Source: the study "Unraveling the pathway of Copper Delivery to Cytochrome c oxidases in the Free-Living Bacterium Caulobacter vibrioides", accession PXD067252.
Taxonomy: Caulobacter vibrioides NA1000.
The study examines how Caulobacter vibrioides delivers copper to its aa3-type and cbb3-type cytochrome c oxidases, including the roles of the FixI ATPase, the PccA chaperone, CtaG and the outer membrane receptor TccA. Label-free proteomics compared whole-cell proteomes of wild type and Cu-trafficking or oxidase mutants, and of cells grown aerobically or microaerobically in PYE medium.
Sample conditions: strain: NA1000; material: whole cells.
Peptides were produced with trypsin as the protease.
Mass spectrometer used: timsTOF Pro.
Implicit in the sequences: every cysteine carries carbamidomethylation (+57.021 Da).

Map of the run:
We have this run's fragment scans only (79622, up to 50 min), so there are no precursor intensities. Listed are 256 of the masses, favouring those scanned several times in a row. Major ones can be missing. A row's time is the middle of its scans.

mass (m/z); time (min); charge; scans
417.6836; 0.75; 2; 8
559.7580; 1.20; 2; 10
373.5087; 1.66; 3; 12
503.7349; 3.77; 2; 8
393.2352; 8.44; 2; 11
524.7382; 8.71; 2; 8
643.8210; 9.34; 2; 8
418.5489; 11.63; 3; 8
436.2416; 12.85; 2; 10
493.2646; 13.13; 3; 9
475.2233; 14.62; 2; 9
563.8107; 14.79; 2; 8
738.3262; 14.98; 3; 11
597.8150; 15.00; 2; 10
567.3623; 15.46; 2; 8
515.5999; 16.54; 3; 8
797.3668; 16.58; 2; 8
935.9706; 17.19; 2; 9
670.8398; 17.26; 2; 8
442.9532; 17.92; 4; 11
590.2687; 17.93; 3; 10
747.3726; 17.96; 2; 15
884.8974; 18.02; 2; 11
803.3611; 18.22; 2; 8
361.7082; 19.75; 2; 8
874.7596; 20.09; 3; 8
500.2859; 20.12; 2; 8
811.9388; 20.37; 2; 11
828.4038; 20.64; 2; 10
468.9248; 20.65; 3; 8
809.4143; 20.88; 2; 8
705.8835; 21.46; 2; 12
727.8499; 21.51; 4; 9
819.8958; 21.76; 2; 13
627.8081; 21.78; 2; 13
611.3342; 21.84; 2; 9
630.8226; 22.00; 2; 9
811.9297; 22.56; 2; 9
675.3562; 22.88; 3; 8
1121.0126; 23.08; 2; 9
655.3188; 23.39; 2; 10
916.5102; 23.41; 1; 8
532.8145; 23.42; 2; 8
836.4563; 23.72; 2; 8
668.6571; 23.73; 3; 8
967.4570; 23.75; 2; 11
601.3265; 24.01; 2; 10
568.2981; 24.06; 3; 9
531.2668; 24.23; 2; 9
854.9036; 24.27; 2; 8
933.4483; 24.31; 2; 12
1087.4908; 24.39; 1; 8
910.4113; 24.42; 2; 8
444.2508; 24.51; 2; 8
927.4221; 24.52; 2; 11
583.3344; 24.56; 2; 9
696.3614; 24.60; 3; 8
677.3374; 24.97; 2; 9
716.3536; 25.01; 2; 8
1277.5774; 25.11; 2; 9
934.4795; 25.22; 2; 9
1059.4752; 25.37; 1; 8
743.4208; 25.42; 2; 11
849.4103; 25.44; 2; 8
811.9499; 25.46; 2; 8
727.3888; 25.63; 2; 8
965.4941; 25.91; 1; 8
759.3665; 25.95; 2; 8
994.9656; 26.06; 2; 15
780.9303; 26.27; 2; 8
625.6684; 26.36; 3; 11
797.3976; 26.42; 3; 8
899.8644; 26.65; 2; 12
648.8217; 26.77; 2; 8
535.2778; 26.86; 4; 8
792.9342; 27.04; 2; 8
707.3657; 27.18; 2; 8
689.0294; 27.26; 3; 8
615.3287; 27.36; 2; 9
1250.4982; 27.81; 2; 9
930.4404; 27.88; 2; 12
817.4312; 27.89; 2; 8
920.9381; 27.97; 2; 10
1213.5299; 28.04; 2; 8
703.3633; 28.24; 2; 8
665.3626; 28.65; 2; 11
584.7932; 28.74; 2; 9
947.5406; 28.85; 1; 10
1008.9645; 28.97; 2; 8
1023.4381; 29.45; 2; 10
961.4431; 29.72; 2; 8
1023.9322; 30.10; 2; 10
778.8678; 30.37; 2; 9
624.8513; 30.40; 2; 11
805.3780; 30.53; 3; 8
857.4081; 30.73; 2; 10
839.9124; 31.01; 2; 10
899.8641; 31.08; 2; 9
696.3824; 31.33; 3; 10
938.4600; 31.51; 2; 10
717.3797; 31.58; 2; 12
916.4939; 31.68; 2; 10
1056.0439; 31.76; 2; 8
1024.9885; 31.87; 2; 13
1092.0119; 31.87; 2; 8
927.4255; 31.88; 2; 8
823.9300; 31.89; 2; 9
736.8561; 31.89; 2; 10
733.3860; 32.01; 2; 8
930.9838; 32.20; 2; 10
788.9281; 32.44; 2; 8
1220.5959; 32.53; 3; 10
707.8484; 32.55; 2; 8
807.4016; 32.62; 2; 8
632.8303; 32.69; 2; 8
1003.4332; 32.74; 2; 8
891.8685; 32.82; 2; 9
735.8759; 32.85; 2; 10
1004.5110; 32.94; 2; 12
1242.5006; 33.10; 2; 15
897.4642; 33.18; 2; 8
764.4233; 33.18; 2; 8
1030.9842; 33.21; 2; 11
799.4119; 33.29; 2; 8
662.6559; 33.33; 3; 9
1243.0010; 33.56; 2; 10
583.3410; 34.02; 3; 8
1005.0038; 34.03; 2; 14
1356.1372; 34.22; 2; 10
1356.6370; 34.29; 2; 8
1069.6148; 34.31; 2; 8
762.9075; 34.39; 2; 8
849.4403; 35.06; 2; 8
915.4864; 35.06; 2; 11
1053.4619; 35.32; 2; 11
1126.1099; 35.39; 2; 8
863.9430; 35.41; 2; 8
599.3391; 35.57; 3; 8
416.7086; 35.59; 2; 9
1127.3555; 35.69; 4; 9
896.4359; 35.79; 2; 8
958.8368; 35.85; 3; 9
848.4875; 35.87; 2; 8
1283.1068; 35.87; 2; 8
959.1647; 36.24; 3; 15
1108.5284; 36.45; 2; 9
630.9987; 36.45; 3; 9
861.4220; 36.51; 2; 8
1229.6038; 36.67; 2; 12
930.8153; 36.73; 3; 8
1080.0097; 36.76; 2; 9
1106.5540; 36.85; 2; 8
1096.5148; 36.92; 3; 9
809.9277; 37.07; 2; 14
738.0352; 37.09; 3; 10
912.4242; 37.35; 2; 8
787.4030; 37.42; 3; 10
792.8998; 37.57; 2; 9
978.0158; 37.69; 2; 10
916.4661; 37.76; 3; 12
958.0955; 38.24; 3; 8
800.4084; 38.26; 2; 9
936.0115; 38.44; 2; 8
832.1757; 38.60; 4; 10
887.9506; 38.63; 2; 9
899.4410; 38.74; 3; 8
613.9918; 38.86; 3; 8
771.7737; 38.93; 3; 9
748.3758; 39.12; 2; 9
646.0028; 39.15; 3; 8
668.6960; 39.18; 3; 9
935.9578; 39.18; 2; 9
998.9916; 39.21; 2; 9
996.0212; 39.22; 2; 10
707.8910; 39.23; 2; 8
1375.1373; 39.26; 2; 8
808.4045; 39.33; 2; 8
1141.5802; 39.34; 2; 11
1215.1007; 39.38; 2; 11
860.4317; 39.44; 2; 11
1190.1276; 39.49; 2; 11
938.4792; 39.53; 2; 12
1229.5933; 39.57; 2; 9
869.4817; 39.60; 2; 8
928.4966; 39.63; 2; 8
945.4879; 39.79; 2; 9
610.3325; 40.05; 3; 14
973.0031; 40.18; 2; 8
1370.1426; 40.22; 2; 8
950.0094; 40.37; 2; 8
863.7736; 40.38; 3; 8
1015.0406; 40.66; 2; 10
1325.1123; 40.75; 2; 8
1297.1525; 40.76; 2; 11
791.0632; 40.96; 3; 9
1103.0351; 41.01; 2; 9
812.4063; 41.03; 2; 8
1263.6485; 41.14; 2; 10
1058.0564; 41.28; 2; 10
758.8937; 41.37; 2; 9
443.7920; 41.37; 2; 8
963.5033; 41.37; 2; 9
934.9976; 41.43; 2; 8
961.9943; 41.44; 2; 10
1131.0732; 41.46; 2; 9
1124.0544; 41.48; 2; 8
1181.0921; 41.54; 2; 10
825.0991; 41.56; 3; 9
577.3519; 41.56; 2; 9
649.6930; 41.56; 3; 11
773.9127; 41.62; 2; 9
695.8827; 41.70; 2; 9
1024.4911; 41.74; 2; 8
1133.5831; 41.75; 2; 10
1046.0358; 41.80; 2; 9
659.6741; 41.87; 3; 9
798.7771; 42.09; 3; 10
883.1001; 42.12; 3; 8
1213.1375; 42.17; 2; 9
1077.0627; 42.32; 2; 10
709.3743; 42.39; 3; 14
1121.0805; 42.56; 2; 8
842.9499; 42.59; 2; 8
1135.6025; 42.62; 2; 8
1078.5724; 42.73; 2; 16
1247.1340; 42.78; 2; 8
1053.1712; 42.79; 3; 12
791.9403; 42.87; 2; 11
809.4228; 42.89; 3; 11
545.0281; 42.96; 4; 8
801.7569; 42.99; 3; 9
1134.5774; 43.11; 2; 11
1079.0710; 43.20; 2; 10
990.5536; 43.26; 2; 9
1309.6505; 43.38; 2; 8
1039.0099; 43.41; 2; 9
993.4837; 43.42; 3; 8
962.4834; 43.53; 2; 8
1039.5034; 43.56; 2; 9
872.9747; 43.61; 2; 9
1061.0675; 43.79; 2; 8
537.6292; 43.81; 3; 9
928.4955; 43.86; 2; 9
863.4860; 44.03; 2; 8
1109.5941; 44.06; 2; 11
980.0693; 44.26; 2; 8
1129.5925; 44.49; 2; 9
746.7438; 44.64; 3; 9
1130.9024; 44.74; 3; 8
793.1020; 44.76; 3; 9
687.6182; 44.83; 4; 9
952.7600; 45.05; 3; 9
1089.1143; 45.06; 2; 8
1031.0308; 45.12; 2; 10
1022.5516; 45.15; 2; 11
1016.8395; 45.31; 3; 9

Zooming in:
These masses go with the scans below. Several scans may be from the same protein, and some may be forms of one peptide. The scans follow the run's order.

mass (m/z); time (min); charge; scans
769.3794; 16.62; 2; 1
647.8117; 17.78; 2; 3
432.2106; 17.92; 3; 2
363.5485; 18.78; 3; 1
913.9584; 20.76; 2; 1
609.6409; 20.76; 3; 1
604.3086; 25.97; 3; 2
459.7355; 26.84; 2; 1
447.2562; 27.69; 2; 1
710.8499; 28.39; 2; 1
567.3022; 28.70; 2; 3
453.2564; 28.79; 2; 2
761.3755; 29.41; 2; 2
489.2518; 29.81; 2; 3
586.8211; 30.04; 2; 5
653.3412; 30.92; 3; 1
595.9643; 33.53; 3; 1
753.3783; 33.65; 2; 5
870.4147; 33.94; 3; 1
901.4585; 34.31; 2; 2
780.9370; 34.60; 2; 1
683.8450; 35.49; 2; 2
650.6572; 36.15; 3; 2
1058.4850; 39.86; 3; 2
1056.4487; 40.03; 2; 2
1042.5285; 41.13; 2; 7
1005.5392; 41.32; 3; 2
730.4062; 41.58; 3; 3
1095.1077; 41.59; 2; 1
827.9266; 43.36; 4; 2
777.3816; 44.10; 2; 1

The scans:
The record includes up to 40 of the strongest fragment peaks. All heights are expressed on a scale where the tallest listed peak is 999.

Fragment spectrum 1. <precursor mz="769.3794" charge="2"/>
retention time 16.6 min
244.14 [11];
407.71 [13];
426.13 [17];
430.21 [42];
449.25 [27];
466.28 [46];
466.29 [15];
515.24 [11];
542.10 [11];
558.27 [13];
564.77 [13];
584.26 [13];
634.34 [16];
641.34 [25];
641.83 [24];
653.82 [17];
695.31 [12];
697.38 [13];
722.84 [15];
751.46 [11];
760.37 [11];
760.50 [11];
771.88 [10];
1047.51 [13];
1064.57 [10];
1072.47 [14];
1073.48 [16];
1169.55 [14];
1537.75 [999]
Hits: {"SRADQHFTEPPPR": "very likely, 90%"}
Source protein: DNA topoisomerase 1 (topA, A0A0H3CA12)
Fragment assignments:
| m/z | ion |
|---|---|
| 244.14 | b2 |
| 430.21 | b4 |
| 449.25 | y4-NH3 |
| 466.28 | y4 |
| 558.27 | b5 |
| 695.31 | b6 |
| 760.37 | parent-H2O 2+ |
| 1072.47 | b9 |
| 1073.48 | b9 13C |
| 1169.55 | b10 |
| 1537.75 | parent |

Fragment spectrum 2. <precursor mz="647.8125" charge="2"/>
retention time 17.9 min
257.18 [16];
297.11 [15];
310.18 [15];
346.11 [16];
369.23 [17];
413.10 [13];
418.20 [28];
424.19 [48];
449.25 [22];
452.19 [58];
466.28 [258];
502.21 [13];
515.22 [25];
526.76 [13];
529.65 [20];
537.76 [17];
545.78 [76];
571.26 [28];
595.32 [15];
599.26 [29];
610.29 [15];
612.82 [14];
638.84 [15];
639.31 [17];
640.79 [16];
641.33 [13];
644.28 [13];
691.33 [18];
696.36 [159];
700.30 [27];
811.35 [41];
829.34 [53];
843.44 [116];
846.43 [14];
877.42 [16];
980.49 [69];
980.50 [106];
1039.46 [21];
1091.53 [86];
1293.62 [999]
Compared with scan 1, this peptide measures about 243.13 Da lighter. Shared peaks include scan 1's y4. Shifted by that mass: scan 1's b6 to 452.19 (b4 here), b9 to 829.34 (b7 here).
Hits: {"ADQHFTEPPPR": "near certain, 99%"}
Source protein: DNA topoisomerase 1 (topA, A0A0H3CA12)
Fragment assignments:
| m/z | ion |
|---|---|
| 297.11 | b3-H2O |
| 369.23 | y3 |
| 424.19 | a4 |
| 449.25 | y4-NH3 |
| 452.19 | b4 |
| 466.28 | y4 |
| 545.78 | y9-H2O 2+ |
| 571.26 | a5 |
| 595.32 | y5 |
| 599.26 | b5 |
| 639.31 | parent-NH3 2+ |
| 696.36 | y6 |
| 700.30 | b6 |
| 811.35 | b7-H2O |
| 829.34 | b7 |
| 843.44 | y7 |
| 980.50 | y8 |
| 1091.53 | y9-NH3 |

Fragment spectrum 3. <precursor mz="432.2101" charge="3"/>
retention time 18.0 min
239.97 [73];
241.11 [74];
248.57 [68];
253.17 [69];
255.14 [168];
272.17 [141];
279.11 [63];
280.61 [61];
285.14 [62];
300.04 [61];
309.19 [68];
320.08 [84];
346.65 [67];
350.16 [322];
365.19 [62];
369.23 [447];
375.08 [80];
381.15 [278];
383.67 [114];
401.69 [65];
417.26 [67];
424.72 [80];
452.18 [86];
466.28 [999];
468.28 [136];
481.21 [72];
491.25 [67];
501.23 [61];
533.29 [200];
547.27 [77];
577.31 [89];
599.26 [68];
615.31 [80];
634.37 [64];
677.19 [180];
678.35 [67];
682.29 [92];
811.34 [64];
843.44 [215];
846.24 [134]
The same neutral mass as scan 2, in a different charge state and at about the same time. The peaks in common include scan 2's b4, b5, y3, y4 and y7.
Hits: {"ADQHFTEPPPR": "near certain, 99%"}
Source protein: DNA topoisomerase 1 (topA, A0A0H3CA12)
Fragment assignments:
| m/z | ion |
|---|---|
| 255.14 | y2-NH3 |
| 272.17 | y2 |
| 285.14 | internal-HF |
| 369.23 | y3 |
| 381.15 | internal-DQH |
| 452.18 | b4 |
| 466.28 | y4 |
| 577.31 | y5-H2O |
| 599.26 | b5 |
| 678.35 | y6-H2O |
| 682.29 | b6-H2O |
| 811.34 | b7-H2O |
| 843.44 | y7 |

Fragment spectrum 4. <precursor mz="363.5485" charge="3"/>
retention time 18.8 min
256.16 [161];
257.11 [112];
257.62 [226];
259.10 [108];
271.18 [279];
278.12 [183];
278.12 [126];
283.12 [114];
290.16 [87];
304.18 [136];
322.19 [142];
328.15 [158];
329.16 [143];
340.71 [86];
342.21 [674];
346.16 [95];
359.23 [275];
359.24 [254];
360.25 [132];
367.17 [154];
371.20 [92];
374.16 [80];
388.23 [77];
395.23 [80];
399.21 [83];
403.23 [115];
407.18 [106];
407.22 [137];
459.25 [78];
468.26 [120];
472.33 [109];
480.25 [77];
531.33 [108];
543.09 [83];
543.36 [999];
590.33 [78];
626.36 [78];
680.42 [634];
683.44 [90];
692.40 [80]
Hits: {"LSAHHAIALR": "very likely, 90%"}
Source protein: TonB-dependent receptor (CCNA_00138, A0A0H3C625)
Fragment assignments:
| m/z | ion |
|---|---|
| 256.16 | internal-AIA |
| 271.18 | y2-NH3 |
| 322.19 | internal-HAI |
| 340.71 | y6 2+ |
| 342.21 | y3-NH3 |
| 359.24 | y3 |
| 459.25 | internal-HHAI |
| 472.33 | y4 |
| 543.36 | y5 |
| 680.42 | y6 |

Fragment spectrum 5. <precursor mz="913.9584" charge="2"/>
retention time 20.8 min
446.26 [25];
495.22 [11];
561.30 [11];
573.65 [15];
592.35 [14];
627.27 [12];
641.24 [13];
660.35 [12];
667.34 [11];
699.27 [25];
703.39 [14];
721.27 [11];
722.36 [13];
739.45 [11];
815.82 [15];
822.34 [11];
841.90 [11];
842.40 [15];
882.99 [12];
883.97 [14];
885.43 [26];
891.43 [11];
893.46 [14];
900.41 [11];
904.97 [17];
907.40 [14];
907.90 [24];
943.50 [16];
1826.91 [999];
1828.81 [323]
Hits: {"RPGTPASAM[+15.9949]PGQVDEAVK": "toss-up, 60%"}
Source protein: tRNA-2-methylthio-N(6)-dimethylallyladenosine synthase (miaB, A0A0H3C5U7), if the peptide is right
Fragment assignments:
| m/z | ion |
|---|---|
| 446.26 | y4 |
| 561.30 | y5 |
| 660.35 | y6 |
| 885.43 | b9 |
| 904.97 | parent-H2O 2+ |
| 1826.91 | parent |

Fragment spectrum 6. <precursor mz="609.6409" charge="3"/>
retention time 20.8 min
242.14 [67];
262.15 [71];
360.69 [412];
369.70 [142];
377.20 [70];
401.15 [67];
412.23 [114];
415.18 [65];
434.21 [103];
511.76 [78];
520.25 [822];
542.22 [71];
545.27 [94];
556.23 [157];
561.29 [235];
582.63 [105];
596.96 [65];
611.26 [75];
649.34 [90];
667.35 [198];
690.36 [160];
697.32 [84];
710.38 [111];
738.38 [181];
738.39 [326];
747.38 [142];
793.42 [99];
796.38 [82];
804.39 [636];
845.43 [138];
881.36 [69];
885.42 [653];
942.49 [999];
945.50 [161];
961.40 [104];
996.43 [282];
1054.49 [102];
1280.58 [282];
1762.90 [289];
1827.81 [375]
Hits: {"RPGTPASAM[+15.9949]PGQVDEAVK": "very likely, 90%"}
Source protein: tRNA-2-methylthio-N(6)-dimethylallyladenosine synthase (miaB, A0A0H3C5U7)
Fragment assignments:
| m/z | ion |
|---|---|
| 360.69 | b8-H2O 2+ |
| 369.70 | b8 2+ |
| 412.23 | b4 |
| 415.18 | internal-VDEA |
| 434.21 | b9-H2O 2+ |
| 520.25 | b11 2+ |
| 545.27 | y10 2+ |
| 561.29 | y5 |
| 649.34 | b7-H2O |
| 667.35 | b7 |
| 738.39 | b8 |
| 845.43 | y8 |
| 885.42 | b9 |
| 942.49 | y9 |

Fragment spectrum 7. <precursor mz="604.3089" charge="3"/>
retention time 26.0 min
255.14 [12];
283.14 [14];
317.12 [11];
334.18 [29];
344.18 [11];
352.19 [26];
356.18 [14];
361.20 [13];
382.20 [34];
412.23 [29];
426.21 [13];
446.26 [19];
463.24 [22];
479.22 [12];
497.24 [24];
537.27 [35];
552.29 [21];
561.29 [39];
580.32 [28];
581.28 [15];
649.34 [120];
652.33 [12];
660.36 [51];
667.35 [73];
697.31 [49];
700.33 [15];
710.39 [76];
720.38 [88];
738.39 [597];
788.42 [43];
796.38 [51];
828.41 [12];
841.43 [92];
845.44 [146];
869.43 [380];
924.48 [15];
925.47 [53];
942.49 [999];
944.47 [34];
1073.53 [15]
Against scan 6, this peptide measures about 16.00 Da lighter. Shared peaks include scan 6's b4, b7, b8, y5, y8 and y9. Shifted by that mass, divided by the ion's charge: scan 6's b9 to 869.43, y10 2+ to 537.27.
Hits: {"RPGTPASAMPGQVDEAVK": "near certain, 99%"}
Source protein: tRNA-2-methylthio-N(6)-dimethylallyladenosine synthase (miaB, A0A0H3C5U7)
Fragment assignments:
| m/z | ion |
|---|---|
| 255.14 | b5 2+ |
| 283.14 | internal-PGQ |
| 334.18 | b7 2+ |
| 412.23 | b4 |
| 426.21 | b9-H2O 2+ |
| 446.26 | y4 |
| 463.24 | y9-NH3 2+ |
| 537.27 | y10 2+ |
| 561.29 | y5 |
| 580.32 | b6 |
| 649.34 | b7-H2O |
| 660.36 | y6 |
| 667.35 | b7 |
| 710.39 | a8 |
| 720.38 | b8-H2O |
| 738.39 | b8 |
| 788.42 | y7 |
| 828.41 | y8-NH3 |
| 841.43 | a9 |
| 845.44 | y8 |
| 869.43 | b9 |
| 924.48 | y9-H2O |
| 925.47 | y9-NH3 |
| 942.49 | y9 |
| 1073.53 | y10 |

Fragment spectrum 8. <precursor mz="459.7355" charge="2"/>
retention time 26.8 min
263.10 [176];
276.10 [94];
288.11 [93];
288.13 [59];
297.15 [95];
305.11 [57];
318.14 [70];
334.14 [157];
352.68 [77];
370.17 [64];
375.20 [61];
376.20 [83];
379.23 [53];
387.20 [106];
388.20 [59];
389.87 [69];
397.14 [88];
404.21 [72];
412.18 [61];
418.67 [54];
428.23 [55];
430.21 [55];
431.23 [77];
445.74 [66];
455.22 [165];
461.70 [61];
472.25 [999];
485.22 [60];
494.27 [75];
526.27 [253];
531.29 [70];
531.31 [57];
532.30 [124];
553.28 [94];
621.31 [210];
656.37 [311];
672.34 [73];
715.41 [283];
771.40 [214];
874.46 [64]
Hits: {"FDALPAER": "near certain, 99%"}
Source protein: tRNA-2-methylthio-N(6)-dimethylallyladenosine synthase (miaB, A0A0H3C5U7)
Fragment assignments:
| m/z | ion |
|---|---|
| 263.10 | b2 |
| 334.14 | b3 |
| 375.20 | y3 |
| 455.22 | y4-NH3 |
| 472.25 | y4 |
| 526.27 | b5-H2O |
| 656.37 | y6 |
| 771.40 | y7 |

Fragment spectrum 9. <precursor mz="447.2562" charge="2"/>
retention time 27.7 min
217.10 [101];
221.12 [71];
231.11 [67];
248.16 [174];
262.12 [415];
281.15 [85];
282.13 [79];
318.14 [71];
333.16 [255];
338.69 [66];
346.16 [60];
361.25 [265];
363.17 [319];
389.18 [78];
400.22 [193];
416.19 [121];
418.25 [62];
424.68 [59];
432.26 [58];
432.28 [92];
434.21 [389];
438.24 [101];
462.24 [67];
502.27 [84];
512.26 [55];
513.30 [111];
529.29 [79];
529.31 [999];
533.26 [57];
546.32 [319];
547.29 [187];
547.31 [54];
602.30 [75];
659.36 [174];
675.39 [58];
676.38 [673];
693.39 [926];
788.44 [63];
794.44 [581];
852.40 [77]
Hits: {"VTFNAITK": "near certain, 99%"}
Source protein: DNA topoisomerase 1 (topA, A0A0H3CA12)
Fragment assignments:
| m/z | ion |
|---|---|
| 248.16 | y2 |
| 262.12 | internal-FN |
| 333.16 | internal-FNA |
| 361.25 | y3 |
| 400.22 | internal-NAIT |
| 432.28 | y4 |
| 434.21 | internal-TFNA |
| 462.24 | b4 |
| 546.32 | y5 |
| 693.39 | y6 |
| 794.44 | y7 |
Probable second peptide in the scan: SQFPGLSR, charge 2, m/z 446.24; its peaks: b3 363.17, y4 432.26, y5 529.31, y6 676.38

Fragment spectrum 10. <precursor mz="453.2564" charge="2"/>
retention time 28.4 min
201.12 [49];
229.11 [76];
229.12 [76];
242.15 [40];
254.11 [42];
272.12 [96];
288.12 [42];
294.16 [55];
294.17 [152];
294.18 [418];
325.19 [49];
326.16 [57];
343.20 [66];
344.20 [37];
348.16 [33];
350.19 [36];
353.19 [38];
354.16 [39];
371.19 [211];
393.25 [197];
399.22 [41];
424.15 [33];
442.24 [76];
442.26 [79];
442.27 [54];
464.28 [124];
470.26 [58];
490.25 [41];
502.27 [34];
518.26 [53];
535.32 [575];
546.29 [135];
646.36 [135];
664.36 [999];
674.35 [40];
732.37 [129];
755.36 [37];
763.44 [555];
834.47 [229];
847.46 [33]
Hits: {"AAVEAAVFK": "near certain, 99%"}
Source protein: DNA topoisomerase 1 (topA, A0A0H3CA12)
Fragment assignments:
| m/z | ion |
|---|---|
| 201.12 | internal-VE-CO |
| 229.12 | internal-VE |
| 242.15 | b3 |
| 254.11 | internal-EAA-H2O |
| 272.12 | internal-EAA |
| 294.18 | y2 |
| 353.19 | b4-H2O |
| 371.19 | b4 |
| 393.25 | y3 |
| 442.24 | b5 |
| 464.28 | y4 |
| 535.32 | y5 |
| 646.36 | y6-H2O |
| 664.36 | y6 |
| 763.44 | y7 |
| 834.47 | y8 |

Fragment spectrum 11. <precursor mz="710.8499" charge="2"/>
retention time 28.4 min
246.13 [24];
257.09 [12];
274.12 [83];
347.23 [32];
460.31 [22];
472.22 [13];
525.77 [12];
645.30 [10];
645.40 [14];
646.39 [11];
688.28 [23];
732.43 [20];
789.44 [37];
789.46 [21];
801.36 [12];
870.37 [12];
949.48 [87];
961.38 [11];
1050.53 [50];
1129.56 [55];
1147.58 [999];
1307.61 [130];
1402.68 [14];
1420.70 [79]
Hits: {"LCPTCGSGQLSLK": "near certain, 99%"}
Source protein: DNA topoisomerase 1 (topA, A0A0H3CA12)
Fragment assignments:
| m/z | ion |
|---|---|
| 246.13 | a2 |
| 274.12 | b2 |
| 347.23 | y3 |
| 460.31 | y4 |
| 472.22 | b4 |
| 525.77 | y10 2+ |
| 645.30 | y12-H2O 2+ |
| 645.40 | y6 |
| 732.43 | y7 |
| 789.44 | y8 |
| 949.48 | y9 |
| 961.38 | b9 |
| 1050.53 | y10 |
| 1129.56 | y11-H2O |
| 1147.58 | y11 |
| 1307.61 | y12 |
| 1420.70 | parent |

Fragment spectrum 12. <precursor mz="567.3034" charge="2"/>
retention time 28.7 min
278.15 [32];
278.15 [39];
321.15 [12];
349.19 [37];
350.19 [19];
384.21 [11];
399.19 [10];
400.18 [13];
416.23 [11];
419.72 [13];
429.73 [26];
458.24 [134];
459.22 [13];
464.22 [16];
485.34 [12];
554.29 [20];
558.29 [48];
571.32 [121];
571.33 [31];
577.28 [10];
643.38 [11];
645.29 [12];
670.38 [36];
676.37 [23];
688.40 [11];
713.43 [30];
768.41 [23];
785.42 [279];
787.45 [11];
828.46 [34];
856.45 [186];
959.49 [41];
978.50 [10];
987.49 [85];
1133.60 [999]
Hits: {"RVSDIVDAMK": "near certain, 99%"}
Source protein: DNA topoisomerase 1 (topA, A0A0H3CA12)
Fragment assignments:
| m/z | ion |
|---|---|
| 278.15 | y2 |
| 349.19 | y3 |
| 384.21 | b7-H2O 2+ |
| 419.72 | b8-H2O 2+ |
| 458.24 | b4 |
| 464.22 | y4 |
| 554.29 | b5-NH3 |
| 558.29 | parent-H2O 2+ |
| 571.32 | b5 |
| 670.38 | b6 |
| 676.37 | y6 |
| 785.42 | b7 |
| 828.46 | a8 |
| 856.45 | b8 |
| 959.49 | y9-H2O |
| 987.49 | b9 |
| 1133.60 | parent |

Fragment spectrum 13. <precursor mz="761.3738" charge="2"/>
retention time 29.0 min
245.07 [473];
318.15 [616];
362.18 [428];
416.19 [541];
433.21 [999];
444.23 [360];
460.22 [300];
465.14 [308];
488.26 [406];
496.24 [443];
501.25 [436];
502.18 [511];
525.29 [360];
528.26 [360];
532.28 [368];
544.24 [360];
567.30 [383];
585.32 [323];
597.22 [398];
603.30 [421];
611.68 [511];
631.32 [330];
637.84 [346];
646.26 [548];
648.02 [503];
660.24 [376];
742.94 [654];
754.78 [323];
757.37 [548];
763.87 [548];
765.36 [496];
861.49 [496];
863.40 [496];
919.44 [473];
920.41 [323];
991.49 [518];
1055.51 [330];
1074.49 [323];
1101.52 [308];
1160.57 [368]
Hits: {"M[+15.9949]TIAVAGCVAQAEGK": "very likely, 90%"}
Source protein: tRNA-2-methylthio-N(6)-dimethylallyladenosine synthase (miaB, A0A0H3C5U7)
Fragment assignments:
| m/z | ion |
|---|---|
| 362.18 | b3 |
| 433.21 | b4 |
| 460.22 | y9 2+ |
| 532.28 | b5 |
| 585.32 | b6-H2O |
| 603.30 | y6 |
| 919.44 | b9 |
| 1101.52 | b11-NH3 |
| 1160.57 | y12 |

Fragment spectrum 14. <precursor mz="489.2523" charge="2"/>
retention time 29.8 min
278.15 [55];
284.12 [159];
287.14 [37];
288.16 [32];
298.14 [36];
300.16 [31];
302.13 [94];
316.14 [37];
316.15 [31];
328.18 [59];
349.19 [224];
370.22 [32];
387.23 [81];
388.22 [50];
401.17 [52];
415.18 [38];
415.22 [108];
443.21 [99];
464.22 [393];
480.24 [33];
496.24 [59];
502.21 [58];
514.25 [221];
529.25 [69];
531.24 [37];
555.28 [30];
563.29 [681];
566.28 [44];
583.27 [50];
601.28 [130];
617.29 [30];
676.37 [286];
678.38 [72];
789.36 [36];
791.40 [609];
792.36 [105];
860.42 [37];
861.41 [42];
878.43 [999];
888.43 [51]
Compared with scan 12, this peptide measures about 156.10 Da lighter. Shared peaks include scan 12's y2, y3, y4 and y6. Shifted by that mass: scan 12's b4 to 302.13 (b3 here), b5 to 415.22 (b4 here).
Hits: {"VSDIVDAMK": "near certain, 99%"}
Source protein: DNA topoisomerase 1 (topA, A0A0H3CA12)
Fragment assignments:
| m/z | ion |
|---|---|
| 278.15 | y2 |
| 284.12 | b3-H2O |
| 298.14 | internal-SDI-H2O |
| 302.13 | b3 |
| 316.15 | internal-SDI |
| 328.18 | internal-DIV |
| 349.19 | y3 |
| 387.23 | a4 |
| 415.22 | b4 |
| 443.21 | internal-DIVD |
| 464.22 | y4 |
| 480.24 | parent-H2O 2+ |
| 563.29 | y5 |
| 676.37 | y6 |
| 791.40 | y7 |
| 860.42 | y8-H2O |
| 861.41 | y8-NH3 |
| 878.43 | y8 |

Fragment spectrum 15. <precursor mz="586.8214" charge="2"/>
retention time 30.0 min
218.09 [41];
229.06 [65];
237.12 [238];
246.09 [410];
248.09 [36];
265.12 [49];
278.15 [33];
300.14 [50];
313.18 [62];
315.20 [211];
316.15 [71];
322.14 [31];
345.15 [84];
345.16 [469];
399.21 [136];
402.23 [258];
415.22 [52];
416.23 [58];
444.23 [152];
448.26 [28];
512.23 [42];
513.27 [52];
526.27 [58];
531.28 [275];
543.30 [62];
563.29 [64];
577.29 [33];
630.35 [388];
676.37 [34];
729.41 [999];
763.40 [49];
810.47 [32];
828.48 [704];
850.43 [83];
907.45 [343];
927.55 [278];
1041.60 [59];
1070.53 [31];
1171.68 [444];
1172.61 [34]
Hits: {"MNVVVVESPAK": "near certain, 99%"}
Source protein: DNA topoisomerase 1 (topA, A0A0H3CA12)
Fragment assignments:
| m/z | ion |
|---|---|
| 218.09 | a2 |
| 229.06 | b2-NH3 |
| 246.09 | b2 |
| 313.18 | internal-NVV |
| 315.20 | y3 |
| 316.15 | internal-VES |
| 345.16 | b3 |
| 402.23 | y4 |
| 415.22 | internal-VVES |
| 416.23 | a4 |
| 444.23 | b4 |
| 513.27 | y5-H2O |
| 526.27 | b5-NH3 |
| 531.28 | y5 |
| 543.30 | b5 |
| 630.35 | y6 |
| 729.41 | y7 |
| 810.47 | y8-H2O |
| 828.48 | y8 |
| 927.55 | y9 |
| 1041.60 | y10 |
Probable second peptide in the scan: TYGSSIDAVMK, charge 2, m/z 586.29; its peaks: b2 265.12, y2 278.15, b3 322.14, y4 448.26, y5 563.29, y6 676.37, y7 763.40, y8 850.43, y9 907.45, y10 1070.53

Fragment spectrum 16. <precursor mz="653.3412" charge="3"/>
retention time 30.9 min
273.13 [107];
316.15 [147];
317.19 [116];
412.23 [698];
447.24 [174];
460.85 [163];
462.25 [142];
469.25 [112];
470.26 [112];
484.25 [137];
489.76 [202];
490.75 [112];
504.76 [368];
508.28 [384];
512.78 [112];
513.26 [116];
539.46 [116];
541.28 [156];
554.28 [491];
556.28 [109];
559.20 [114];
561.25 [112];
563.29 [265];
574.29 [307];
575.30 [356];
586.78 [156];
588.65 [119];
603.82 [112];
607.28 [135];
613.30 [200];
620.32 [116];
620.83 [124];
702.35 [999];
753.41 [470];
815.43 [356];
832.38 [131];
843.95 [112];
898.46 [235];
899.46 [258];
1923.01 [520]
Hits: {"RSPAPPFTTSTLQQEAAR": "very likely, 90%"}
Source protein: DNA topoisomerase 1 (topA, A0A0H3CA12)
Fragment assignments:
| m/z | ion |
|---|---|
| 317.19 | y3 |
| 412.23 | b4 |
| 469.25 | b9-H2O 2+ |
| 513.26 | b10-NH3 2+ |
| 556.28 | y5-H2O |
| 563.29 | b11-H2O 2+ |
| 574.29 | y5 |
| 620.32 | b12-NH3 2+ |
| 702.35 | y6 |
| 753.41 | b7 |
| 815.43 | y7 |
| 898.46 | y8-H2O |
| 899.46 | y8-NH3 |

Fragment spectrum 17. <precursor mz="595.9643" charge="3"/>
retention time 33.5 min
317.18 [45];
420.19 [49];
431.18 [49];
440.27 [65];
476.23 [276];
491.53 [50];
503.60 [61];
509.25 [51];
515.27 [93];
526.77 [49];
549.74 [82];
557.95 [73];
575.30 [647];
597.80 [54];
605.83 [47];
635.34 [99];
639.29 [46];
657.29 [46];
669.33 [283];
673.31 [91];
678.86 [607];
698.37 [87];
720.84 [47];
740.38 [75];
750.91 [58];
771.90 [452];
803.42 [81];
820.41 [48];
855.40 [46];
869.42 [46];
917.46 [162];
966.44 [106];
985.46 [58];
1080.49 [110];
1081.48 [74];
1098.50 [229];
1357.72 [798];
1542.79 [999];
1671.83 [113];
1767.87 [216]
Hits: {"GGEWSRPVNDIVEEAK": "near certain, 99%"}
Source protein: tRNA-2-methylthio-N(6)-dimethylallyladenosine synthase (miaB, A0A0H3C5U7)
Fragment assignments:
| m/z | ion |
|---|---|
| 476.23 | y4 |
| 557.95 | y14 3+ |
| 575.30 | y5 |
| 635.34 | y11 2+ |
| 673.31 | b6 |
| 678.86 | y12 2+ |
| 771.90 | y13 2+ |
| 803.42 | y7 |
| 869.42 | b8 |
| 917.46 | y8 |
| 966.44 | b9-NH3 |
| 1080.49 | b10-H2O |
| 1081.48 | b10-NH3 |
| 1098.50 | b10 |
| 1542.79 | y13 |
| 1671.83 | y14 |

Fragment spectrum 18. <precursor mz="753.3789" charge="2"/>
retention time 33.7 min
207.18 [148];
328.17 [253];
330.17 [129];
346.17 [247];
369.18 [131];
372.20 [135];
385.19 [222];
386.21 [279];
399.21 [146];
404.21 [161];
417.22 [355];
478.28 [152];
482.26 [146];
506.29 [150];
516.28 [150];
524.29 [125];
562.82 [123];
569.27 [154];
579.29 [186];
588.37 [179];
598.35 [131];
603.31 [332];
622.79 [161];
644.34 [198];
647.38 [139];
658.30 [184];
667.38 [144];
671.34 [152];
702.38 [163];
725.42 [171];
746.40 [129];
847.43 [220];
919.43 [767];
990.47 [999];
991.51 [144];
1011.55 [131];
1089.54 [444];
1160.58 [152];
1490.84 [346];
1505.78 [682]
Relative to scan 13, the neutral mass is about 15.99 Da lighter. Shared peaks include scan 13's y6 and y12. Moved by the same mass: scan 13's b4 to 417.22, b5 to 516.28.
Hits: {"MTIAVAGCVAQAEGK": "near certain, 99%"}
Source protein: tRNA-2-methylthio-N(6)-dimethylallyladenosine synthase (miaB, A0A0H3C5U7)
Fragment assignments:
| m/z | ion |
|---|---|
| 328.17 | b3-H2O |
| 346.17 | b3 |
| 386.21 | y4-H2O |
| 399.21 | b4-H2O |
| 404.21 | y4 |
| 417.22 | b4 |
| 516.28 | b5 |
| 603.31 | y6 |
| 644.34 | b7 |
| 702.38 | y7 |
| 919.43 | y9 |
| 990.47 | y10 |
| 1089.54 | y11 |
| 1160.58 | y12 |

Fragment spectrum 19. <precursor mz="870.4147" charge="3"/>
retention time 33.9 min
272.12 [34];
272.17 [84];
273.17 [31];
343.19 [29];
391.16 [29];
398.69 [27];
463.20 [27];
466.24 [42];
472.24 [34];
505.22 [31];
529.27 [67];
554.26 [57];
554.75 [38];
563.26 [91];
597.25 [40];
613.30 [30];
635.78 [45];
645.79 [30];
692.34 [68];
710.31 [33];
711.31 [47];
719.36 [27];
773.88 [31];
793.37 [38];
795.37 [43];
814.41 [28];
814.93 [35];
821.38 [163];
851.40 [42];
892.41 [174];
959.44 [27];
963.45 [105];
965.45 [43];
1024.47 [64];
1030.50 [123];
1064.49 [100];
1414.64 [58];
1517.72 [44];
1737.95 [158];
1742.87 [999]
Hits: {"VGHATEDSQVTYSGLTAAEYAADPR": "near certain, 99%"}
Source protein: TonB-dependent receptor (CCNA_00138, A0A0H3C625)
Fragment assignments:
| m/z | ion |
|---|---|
| 272.17 | y2 |
| 463.20 | b9 2+ |
| 466.24 | b5 |
| 529.27 | y5 |
| 554.26 | b11-H2O 2+ |
| 554.75 | b11-NH3 2+ |
| 563.26 | b11 2+ |
| 635.78 | b12-H2O 2+ |
| 692.34 | y6 |
| 710.31 | b7 |
| 793.37 | y15 2+ |
| 821.38 | y7 |
| 892.41 | y8 |
| 959.44 | b19 2+ |
| 963.45 | y9 |
| 1024.47 | b10 |
| 1064.49 | y10 |
| 1414.64 | b14-H2O |

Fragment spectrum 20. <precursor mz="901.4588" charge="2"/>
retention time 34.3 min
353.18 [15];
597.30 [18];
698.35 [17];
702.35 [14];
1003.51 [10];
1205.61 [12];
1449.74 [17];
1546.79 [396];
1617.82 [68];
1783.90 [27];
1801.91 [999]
Hits: {"SPAPPFTTSTLQQEAAR": "very likely, 90%"}
Source protein: DNA topoisomerase 1 (topA, A0A0H3CA12)
Fragment assignments:
| m/z | ion |
|---|---|
| 353.18 | b4 |
| 597.30 | b6 |
| 698.35 | b7 |
| 702.35 | y6 |
| 1003.51 | y9 |
| 1205.61 | y11 |
| 1449.74 | y13 |
| 1546.79 | y14 |
| 1617.82 | y15 |
| 1801.91 | parent |

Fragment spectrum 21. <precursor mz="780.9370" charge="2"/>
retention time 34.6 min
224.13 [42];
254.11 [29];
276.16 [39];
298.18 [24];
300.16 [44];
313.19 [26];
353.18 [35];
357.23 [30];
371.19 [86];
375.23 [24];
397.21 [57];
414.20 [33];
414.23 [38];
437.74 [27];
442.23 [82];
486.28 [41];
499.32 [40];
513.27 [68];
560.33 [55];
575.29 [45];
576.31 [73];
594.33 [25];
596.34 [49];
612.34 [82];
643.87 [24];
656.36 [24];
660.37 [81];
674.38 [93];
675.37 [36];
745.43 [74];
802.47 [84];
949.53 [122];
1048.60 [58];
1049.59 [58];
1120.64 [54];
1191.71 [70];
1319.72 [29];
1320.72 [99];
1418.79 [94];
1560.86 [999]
Against scan 10, the neutral mass is about 655.36 Da heavier. Recurring here: that scan's b4 and b5. Moved by the same mass: scan 10's y2 to 949.53 (y8 here), y3 to 1048.60 (y9 here), y6 to 1319.72 (y12 here), y7 to 1418.79 (y13 here).
Hits: {"AAVEAAVFKVEAVEK": "near certain, 99%"}
Source protein: DNA topoisomerase 1 (topA, A0A0H3CA12)
Fragment assignments:
| m/z | ion |
|---|---|
| 276.16 | y2 |
| 300.16 | internal-AVE |
| 353.18 | b4-H2O |
| 371.19 | b4 |
| 375.23 | y3 |
| 414.23 | a5 |
| 442.23 | b5 |
| 513.27 | b6 |
| 560.33 | y10 2+ |
| 575.29 | y5 |
| 594.33 | b7-H2O |
| 612.34 | b7 |
| 656.36 | y6-H2O |
| 660.37 | y12 2+ |
| 674.38 | y6 |
| 745.43 | y14 2+ |
| 802.47 | y7 |
| 949.53 | y8 |
| 1048.60 | y9 |
| 1319.72 | y12 |
| 1418.79 | y13 |
| 1560.86 | parent |

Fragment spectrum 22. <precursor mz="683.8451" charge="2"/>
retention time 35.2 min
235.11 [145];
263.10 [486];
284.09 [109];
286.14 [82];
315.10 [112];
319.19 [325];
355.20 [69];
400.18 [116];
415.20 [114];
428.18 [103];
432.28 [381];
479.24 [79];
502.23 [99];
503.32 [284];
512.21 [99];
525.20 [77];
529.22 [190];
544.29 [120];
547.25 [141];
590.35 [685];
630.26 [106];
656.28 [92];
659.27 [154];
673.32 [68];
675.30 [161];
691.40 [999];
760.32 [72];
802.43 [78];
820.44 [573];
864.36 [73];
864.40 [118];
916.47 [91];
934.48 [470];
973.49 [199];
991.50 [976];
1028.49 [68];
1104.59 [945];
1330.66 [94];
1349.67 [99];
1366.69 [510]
Hits: {"FDLGNETSALTAK": "near certain, 99%"}
Source protein: DNA topoisomerase 1 (topA, A0A0H3CA12)
Fragment assignments:
| m/z | ion |
|---|---|
| 235.11 | a2 |
| 263.10 | b2 |
| 286.14 | internal-DLG |
| 319.19 | y3 |
| 400.18 | internal-DLGN |
| 432.28 | y4 |
| 503.32 | y5 |
| 544.29 | y11-NH3 2+ |
| 547.25 | b5 |
| 590.35 | y6 |
| 659.27 | b6-NH3 |
| 691.40 | y7 |
| 760.32 | b7-NH3 |
| 802.43 | y8-H2O |
| 820.44 | y8 |
| 864.36 | b8 |
| 916.47 | y9-H2O |
| 934.48 | y9 |
| 973.49 | y10-H2O |
| 991.50 | y10 |
| 1104.59 | y11 |
| 1366.69 | parent |

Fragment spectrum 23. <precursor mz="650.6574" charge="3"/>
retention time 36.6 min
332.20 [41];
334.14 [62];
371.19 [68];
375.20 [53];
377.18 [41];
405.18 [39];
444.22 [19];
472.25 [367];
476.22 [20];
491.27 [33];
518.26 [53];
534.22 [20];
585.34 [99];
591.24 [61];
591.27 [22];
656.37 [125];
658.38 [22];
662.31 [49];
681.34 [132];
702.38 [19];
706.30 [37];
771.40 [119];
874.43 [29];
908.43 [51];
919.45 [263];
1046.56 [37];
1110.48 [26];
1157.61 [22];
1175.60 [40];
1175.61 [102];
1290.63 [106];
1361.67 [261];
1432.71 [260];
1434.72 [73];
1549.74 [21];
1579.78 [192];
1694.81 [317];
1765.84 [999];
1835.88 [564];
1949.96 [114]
Compared with scan 8, the neutral mass is about 1031.49 Da heavier. Shared peaks include that scan's y3, y4, y6 and y7.
Hits: {"LAADFAADEKFDALPAER": "near certain, 99%"}
Source protein: tRNA-2-methylthio-N(6)-dimethylallyladenosine synthase (miaB, A0A0H3C5U7)
Fragment assignments:
| m/z | ion |
|---|---|
| 334.14 | internal-ADF |
| 371.19 | b4 |
| 375.20 | y3 |
| 405.18 | internal-AADF |
| 472.25 | y4 |
| 518.26 | b5 |
| 585.34 | y5 |
| 656.37 | y6 |
| 681.34 | y12 2+ |
| 771.40 | y7 |
| 874.43 | y16-H2O 2+ |
| 1046.56 | y9 |
| 1175.60 | y10 |
| 1290.63 | y11 |
| 1361.67 | y12 |
| 1432.71 | y13 |
| 1579.78 | y14 |
| 1694.81 | y15 |
| 1765.84 | y16 |
| 1949.96 | parent |

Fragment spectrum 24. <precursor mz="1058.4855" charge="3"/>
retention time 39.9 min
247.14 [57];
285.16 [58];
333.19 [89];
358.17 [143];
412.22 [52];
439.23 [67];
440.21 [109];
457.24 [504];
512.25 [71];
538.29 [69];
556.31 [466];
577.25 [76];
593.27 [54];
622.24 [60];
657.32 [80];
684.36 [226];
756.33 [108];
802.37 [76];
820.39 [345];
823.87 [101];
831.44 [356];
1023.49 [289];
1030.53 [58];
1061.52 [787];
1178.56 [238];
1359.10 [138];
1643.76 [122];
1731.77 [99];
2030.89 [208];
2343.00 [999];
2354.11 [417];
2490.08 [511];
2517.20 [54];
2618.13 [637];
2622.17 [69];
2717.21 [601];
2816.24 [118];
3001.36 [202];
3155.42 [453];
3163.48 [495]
Hits: {"ATGQVVQFPGYLAVYEEGRDDEGDEDSAR": "very likely, 90%"}
Source protein: DNA topoisomerase 1 (topA, A0A0H3CA12)
Fragment assignments:
| m/z | ion |
|---|---|
| 285.16 | internal-GQV |
| 333.19 | y3 |
| 358.17 | b4 |
| 439.23 | b5-H2O |
| 440.21 | b5-NH3 |
| 457.24 | b5 |
| 556.31 | b6 |
| 577.25 | y5 |
| 684.36 | b7 |
| 831.44 | b8 |
| 1359.10 | y24 2+ |
| 2343.00 | y21 |
| 2490.08 | y22 |
| 2618.13 | y23 |
| 2717.21 | y24 |
| 2816.24 | y25 |
| 3001.36 | y27 |

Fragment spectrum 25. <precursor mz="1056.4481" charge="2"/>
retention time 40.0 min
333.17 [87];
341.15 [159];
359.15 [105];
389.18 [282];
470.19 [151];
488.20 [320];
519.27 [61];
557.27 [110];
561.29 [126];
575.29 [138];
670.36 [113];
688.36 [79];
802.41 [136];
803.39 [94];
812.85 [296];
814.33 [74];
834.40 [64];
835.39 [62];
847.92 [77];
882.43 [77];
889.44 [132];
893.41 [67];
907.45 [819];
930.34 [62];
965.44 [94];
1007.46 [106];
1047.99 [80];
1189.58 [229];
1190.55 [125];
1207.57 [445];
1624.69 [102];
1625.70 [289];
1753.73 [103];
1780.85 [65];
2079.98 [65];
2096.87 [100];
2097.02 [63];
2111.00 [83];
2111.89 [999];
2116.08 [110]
Hits: {"DGSVEPDNDFAMSWEVDAK": "very likely, 90%"}
Source protein: DNA topoisomerase 1 (topA, A0A0H3CA12)
Fragment assignments:
| m/z | ion |
|---|---|
| 333.17 | y3 |
| 341.15 | b4-H2O |
| 359.15 | b4 |
| 470.19 | b5-H2O |
| 488.20 | b5 |
| 561.29 | y5 |
| 812.85 | y14 2+ |
| 814.33 | b8 |
| 834.40 | y7 |
| 965.44 | y8 |
| 1624.69 | y14 |
| 1753.73 | y15 |
| 2111.89 | parent |

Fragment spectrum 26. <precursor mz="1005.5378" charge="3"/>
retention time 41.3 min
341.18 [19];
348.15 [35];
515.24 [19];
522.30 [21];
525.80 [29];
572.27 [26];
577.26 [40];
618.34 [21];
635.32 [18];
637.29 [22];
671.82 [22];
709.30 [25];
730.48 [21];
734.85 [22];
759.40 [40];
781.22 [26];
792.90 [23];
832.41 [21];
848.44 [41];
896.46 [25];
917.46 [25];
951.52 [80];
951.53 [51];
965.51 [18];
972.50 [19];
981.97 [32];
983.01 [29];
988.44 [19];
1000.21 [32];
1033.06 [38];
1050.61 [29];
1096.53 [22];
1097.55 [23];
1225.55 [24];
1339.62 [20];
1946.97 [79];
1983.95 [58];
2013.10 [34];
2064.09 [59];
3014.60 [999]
Hits: {"SPYLQAVHAEGGEQLIGTIVPVHIESAAK": "very likely, 90%"}
Source protein: tRNA-2-methylthio-N(6)-dimethylallyladenosine synthase (miaB, A0A0H3C5U7)
Fragment assignments:
| m/z | ion |
|---|---|
| 525.80 | y10 2+ |
| 572.27 | b5-NH3 |
| 618.34 | y6 |
| 759.40 | b7 |
| 896.46 | b8 |
| 917.46 | b18-H2O 2+ |
| 951.52 | y9 |
| 983.01 | b19 2+ |
| 1050.61 | y10 |
| 1096.53 | b10 |
| 1339.62 | b13 |
| 1946.97 | b19-H2O |
| 2064.09 | b20 |
| 3014.60 | parent |

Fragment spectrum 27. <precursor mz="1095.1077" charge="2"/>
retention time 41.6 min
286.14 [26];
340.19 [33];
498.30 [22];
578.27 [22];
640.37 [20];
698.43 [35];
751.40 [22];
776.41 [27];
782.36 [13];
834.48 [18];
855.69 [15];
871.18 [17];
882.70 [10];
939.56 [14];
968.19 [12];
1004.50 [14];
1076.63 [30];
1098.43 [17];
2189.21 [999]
Hits: {"AVDLVVGPQAYHQLPELIAR": "very likely, 90%"}
Source protein: tRNA-2-methylthio-N(6)-dimethylallyladenosine synthase (miaB, A0A0H3C5U7)
Fragment assignments:
| m/z | ion |
|---|---|
| 286.14 | b3 |
| 498.30 | b5 |
| 698.43 | y6 |
| 939.56 | y8 |
| 1076.63 | y9 |

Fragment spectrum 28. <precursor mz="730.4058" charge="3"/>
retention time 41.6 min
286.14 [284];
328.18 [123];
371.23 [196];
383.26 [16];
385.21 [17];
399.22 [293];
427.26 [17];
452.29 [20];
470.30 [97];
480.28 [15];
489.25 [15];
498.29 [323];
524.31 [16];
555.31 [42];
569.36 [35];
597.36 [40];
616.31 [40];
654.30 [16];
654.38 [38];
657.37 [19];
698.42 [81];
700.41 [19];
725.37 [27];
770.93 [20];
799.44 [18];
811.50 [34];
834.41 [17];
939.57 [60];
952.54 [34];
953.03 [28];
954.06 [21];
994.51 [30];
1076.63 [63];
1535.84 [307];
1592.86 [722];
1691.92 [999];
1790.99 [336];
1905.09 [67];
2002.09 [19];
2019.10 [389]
The same neutral mass as scan 27, in a different charge state and at about the same time. The peaks in common include that scan's b3, b5, y6, y8 and y9.
Hits: {"AVDLVVGPQAYHQLPELIAR": "near certain, 99%"}
Source protein: tRNA-2-methylthio-N(6)-dimethylallyladenosine synthase (miaB, A0A0H3C5U7)
Fragment assignments:
| m/z | ion |
|---|---|
| 286.14 | b3 |
| 328.18 | internal-VDL |
| 371.23 | a4 |
| 399.22 | b4 |
| 427.26 | internal-VDLV |
| 470.30 | a5 |
| 480.28 | b5-H2O |
| 498.29 | b5 |
| 524.31 | internal-PELIA |
| 569.36 | a6 |
| 597.36 | b6 |
| 654.38 | b7 |
| 698.42 | y6 |
| 811.50 | y7 |
| 939.57 | y8 |
| 952.54 | y17 2+ |
| 1076.63 | y9 |
| 1535.84 | y13 |
| 1592.86 | y14 |
| 1691.92 | y15 |
| 1790.99 | y16 |
| 2002.09 | y18-NH3 |
| 2019.10 | y18 |

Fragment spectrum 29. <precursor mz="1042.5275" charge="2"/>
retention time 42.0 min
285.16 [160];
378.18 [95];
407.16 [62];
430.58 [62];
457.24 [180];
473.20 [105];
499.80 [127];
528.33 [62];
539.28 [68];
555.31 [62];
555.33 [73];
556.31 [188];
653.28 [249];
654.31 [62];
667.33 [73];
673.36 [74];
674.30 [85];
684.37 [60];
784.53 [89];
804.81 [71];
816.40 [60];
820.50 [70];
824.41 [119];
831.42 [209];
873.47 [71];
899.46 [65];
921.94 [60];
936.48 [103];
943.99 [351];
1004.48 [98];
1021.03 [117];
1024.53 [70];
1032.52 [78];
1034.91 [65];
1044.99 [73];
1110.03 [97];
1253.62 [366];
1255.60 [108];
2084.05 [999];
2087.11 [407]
Against scan 24, the neutral mass is about 1089.39 Da lighter. Shared peaks include that scan's b5, b6, b7 and b8. Moved by the same mass: that scan's y21 to 1253.62 (y11 here).
Hits: {"ATGQVVQFPGYLAVYEEGR": "very likely, 90%"}
Source protein: DNA topoisomerase 1 (topA, A0A0H3CA12)
Fragment assignments:
| m/z | ion |
|---|---|
| 285.16 | internal-GQV |
| 457.24 | b5 |
| 473.20 | y4-NH3 |
| 539.28 | b6-NH3 |
| 556.31 | b6 |
| 653.28 | y5 |
| 684.37 | b7 |
| 831.42 | b8 |
| 936.48 | y8 |
| 1253.62 | y11 |
| 2084.05 | parent |

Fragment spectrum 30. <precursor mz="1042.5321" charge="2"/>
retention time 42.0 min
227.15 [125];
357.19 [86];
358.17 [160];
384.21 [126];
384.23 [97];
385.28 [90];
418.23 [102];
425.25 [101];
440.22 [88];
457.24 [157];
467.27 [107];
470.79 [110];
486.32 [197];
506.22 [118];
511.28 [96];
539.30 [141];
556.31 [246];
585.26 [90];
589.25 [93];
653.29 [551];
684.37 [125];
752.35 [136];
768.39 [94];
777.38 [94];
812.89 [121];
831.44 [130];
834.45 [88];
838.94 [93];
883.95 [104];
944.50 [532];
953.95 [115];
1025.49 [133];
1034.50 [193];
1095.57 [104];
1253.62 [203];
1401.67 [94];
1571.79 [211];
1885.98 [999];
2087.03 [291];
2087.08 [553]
Same precursor as scan 29 and at about the same time. The peaks in common include that scan's b5, b6, b7, y5 and y11.
Hits: {"ATGQVVQFPGYLAVYEEGR": "very likely, 90%"}
Source protein: DNA topoisomerase 1 (topA, A0A0H3CA12)
Fragment assignments:
| m/z | ion |
|---|---|
| 358.17 | b4 |
| 440.22 | b5-NH3 |
| 457.24 | b5 |
| 556.31 | b6 |
| 653.29 | y5 |
| 684.37 | b7 |
| 752.35 | y6 |
| 831.44 | b8 |
| 1253.62 | y11 |

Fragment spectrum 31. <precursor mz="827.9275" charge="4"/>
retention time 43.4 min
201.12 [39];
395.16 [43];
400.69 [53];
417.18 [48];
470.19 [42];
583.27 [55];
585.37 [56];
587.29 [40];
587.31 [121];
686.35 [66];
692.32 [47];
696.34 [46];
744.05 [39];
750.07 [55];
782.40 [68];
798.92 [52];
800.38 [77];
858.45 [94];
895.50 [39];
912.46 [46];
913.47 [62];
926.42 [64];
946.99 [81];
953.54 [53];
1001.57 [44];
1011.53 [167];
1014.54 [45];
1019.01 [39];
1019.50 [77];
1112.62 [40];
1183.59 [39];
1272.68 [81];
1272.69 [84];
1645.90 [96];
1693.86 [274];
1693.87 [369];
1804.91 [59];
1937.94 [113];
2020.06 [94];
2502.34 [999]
Hits: {"MADVLRPLGYGVVDEPEGADLVVLNTCHIR": "very likely, 90%"}
Source protein: tRNA-2-methylthio-N(6)-dimethylallyladenosine synthase (miaB, A0A0H3C5U7)
Fragment assignments:
| m/z | ion |
|---|---|
| 400.69 | y6 2+ |
| 417.18 | b4 |
| 470.19 | internal-PEGAD |
| 583.27 | internal-PEGADL |
| 587.31 | b11 2+ |
| 686.35 | y5 |
| 798.92 | y14 2+ |
| 800.38 | y6 |
| 912.46 | b17-H2O 2+ |
| 913.47 | y7 |
| 953.54 | b9 |
| 1019.01 | y18 2+ |
| 1019.50 | y18 2+ 13C |
| 1272.68 | b12 |
| 1693.87 | y15 |
| 1804.91 | y16-H2O |
| 1937.94 | y17 |

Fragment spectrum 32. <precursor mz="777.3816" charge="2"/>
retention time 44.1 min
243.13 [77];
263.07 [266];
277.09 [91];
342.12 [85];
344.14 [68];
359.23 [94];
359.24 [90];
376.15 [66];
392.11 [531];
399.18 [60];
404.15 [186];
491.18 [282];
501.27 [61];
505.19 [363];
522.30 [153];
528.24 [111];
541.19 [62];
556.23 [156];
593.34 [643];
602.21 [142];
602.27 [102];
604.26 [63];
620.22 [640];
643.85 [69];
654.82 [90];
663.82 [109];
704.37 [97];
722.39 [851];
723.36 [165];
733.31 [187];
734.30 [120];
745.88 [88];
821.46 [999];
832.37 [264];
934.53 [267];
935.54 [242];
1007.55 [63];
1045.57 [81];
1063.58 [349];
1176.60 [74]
Hits: {"DLDM[+15.9949]ELVEAYLAR": "near certain, 99%"}
Source protein: DNA topoisomerase 1 (topA, A0A0H3CA12)
Fragment assignments:
| m/z | ion |
|---|---|
| 263.07 | internal-DM[+15.9949] |
| 277.09 | internal-M[+15.9949]E |
| 344.14 | b3 |
| 359.24 | y3 |
| 376.15 | internal-LDM[+15.9949] |
| 392.11 | internal-DM[+15.9949]E |
| 491.18 | b4 |
| 505.19 | internal-LDM[+15.9949]E |
| 522.30 | y4 |
| 556.23 | b5-CH4SO |
| 593.34 | y5 |
| 602.21 | b5-H2O |
| 620.22 | b5 |
| 654.82 | y11-NH3 2+ |
| 704.37 | y6-H2O |
| 722.39 | y6 |
| 733.31 | b6 |
| 821.46 | y7 |
| 832.37 | b7 |
| 934.53 | y8 |
| 1045.57 | y9-H2O |
| 1063.58 | y9 |

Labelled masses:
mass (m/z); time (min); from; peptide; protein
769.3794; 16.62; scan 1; SRADQHFTEPPPR; topA
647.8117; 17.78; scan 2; ADQHFTEPPPR; topA
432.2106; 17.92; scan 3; ADQHFTEPPPR; topA
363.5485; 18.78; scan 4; LSAHHAIALR; TonB-dependent receptor (A0A0H3C625)
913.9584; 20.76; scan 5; RPGTPASAM[+15.9949]PGQVDEAVK (uncertain); miaB, if the peptide is right
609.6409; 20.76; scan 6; RPGTPASAM[+15.9949]PGQVDEAVK; miaB
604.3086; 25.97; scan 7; RPGTPASAMPGQVDEAVK; miaB
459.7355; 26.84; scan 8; FDALPAER; miaB
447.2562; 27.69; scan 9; VTFNAITK; topA
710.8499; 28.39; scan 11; LCPTCGSGQLSLK; topA
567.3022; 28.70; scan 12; RVSDIVDAMK; topA
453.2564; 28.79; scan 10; AAVEAAVFK; topA
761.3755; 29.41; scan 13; M[+15.9949]TIAVAGCVAQAEGK; miaB
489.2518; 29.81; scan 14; VSDIVDAMK; topA
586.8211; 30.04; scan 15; MNVVVVESPAK; topA
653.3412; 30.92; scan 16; RSPAPPFTTSTLQQEAAR; topA
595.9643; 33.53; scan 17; GGEWSRPVNDIVEEAK; miaB
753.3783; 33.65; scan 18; MTIAVAGCVAQAEGK; miaB
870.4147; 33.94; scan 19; VGHATEDSQVTYSGLTAAEYAADPR; TonB-dependent receptor (A0A0H3C625)
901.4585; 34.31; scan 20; SPAPPFTTSTLQQEAAR; topA
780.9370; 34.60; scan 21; AAVEAAVFKVEAVEK; topA
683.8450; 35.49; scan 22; FDLGNETSALTAK; topA
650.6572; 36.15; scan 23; LAADFAADEKFDALPAER; miaB
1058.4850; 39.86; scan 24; ATGQVVQFPGYLAVYEEGRDDEGDEDSAR; topA
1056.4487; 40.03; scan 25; DGSVEPDNDFAMSWEVDAK; topA
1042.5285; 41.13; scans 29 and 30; ATGQVVQFPGYLAVYEEGR; topA
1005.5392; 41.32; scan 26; SPYLQAVHAEGGEQLIGTIVPVHIESAAK; miaB
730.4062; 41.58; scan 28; AVDLVVGPQAYHQLPELIAR; miaB
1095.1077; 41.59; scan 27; AVDLVVGPQAYHQLPELIAR; miaB
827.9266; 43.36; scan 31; MADVLRPLGYGVVDEPEGADLVVLNTCHIR; miaB
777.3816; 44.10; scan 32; DLDM[+15.9949]ELVEAYLAR; topA

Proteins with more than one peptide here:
- Scans 1, 2, 3, 9, 10, 11, 12, 14, 15, 16, 20, 21, 22, 24, 25, 29, 30 and 32: 16 peptides of DNA topoisomerase 1 (topA, A0A0H3CA12). These scans cover residues 1-11, 39-57, 61-70, 110-117, 129-141, 221-248, 253-270, 409-437, 452-464 and 598-610 of its 899 residues.
- Scans 4 and 19: 2 peptides of TonB-dependent receptor (CCNA_00138, A0A0H3C625). These scans cover residues 241-275 of its 730 residues.
- Scans 6, 7, 8, 13, 17, 18, 23, 26, 27, 28 and 31: 8 peptides of tRNA-2-methylthio-N(6)-dimethylallyladenosine synthase (miaB, A0A0H3C5U7). These scans cover residues 26-55, 83-97, 105-124, 133-150, 179-194, 344-361 and 406-434 of its 448 residues. Scan 5 may belong here too.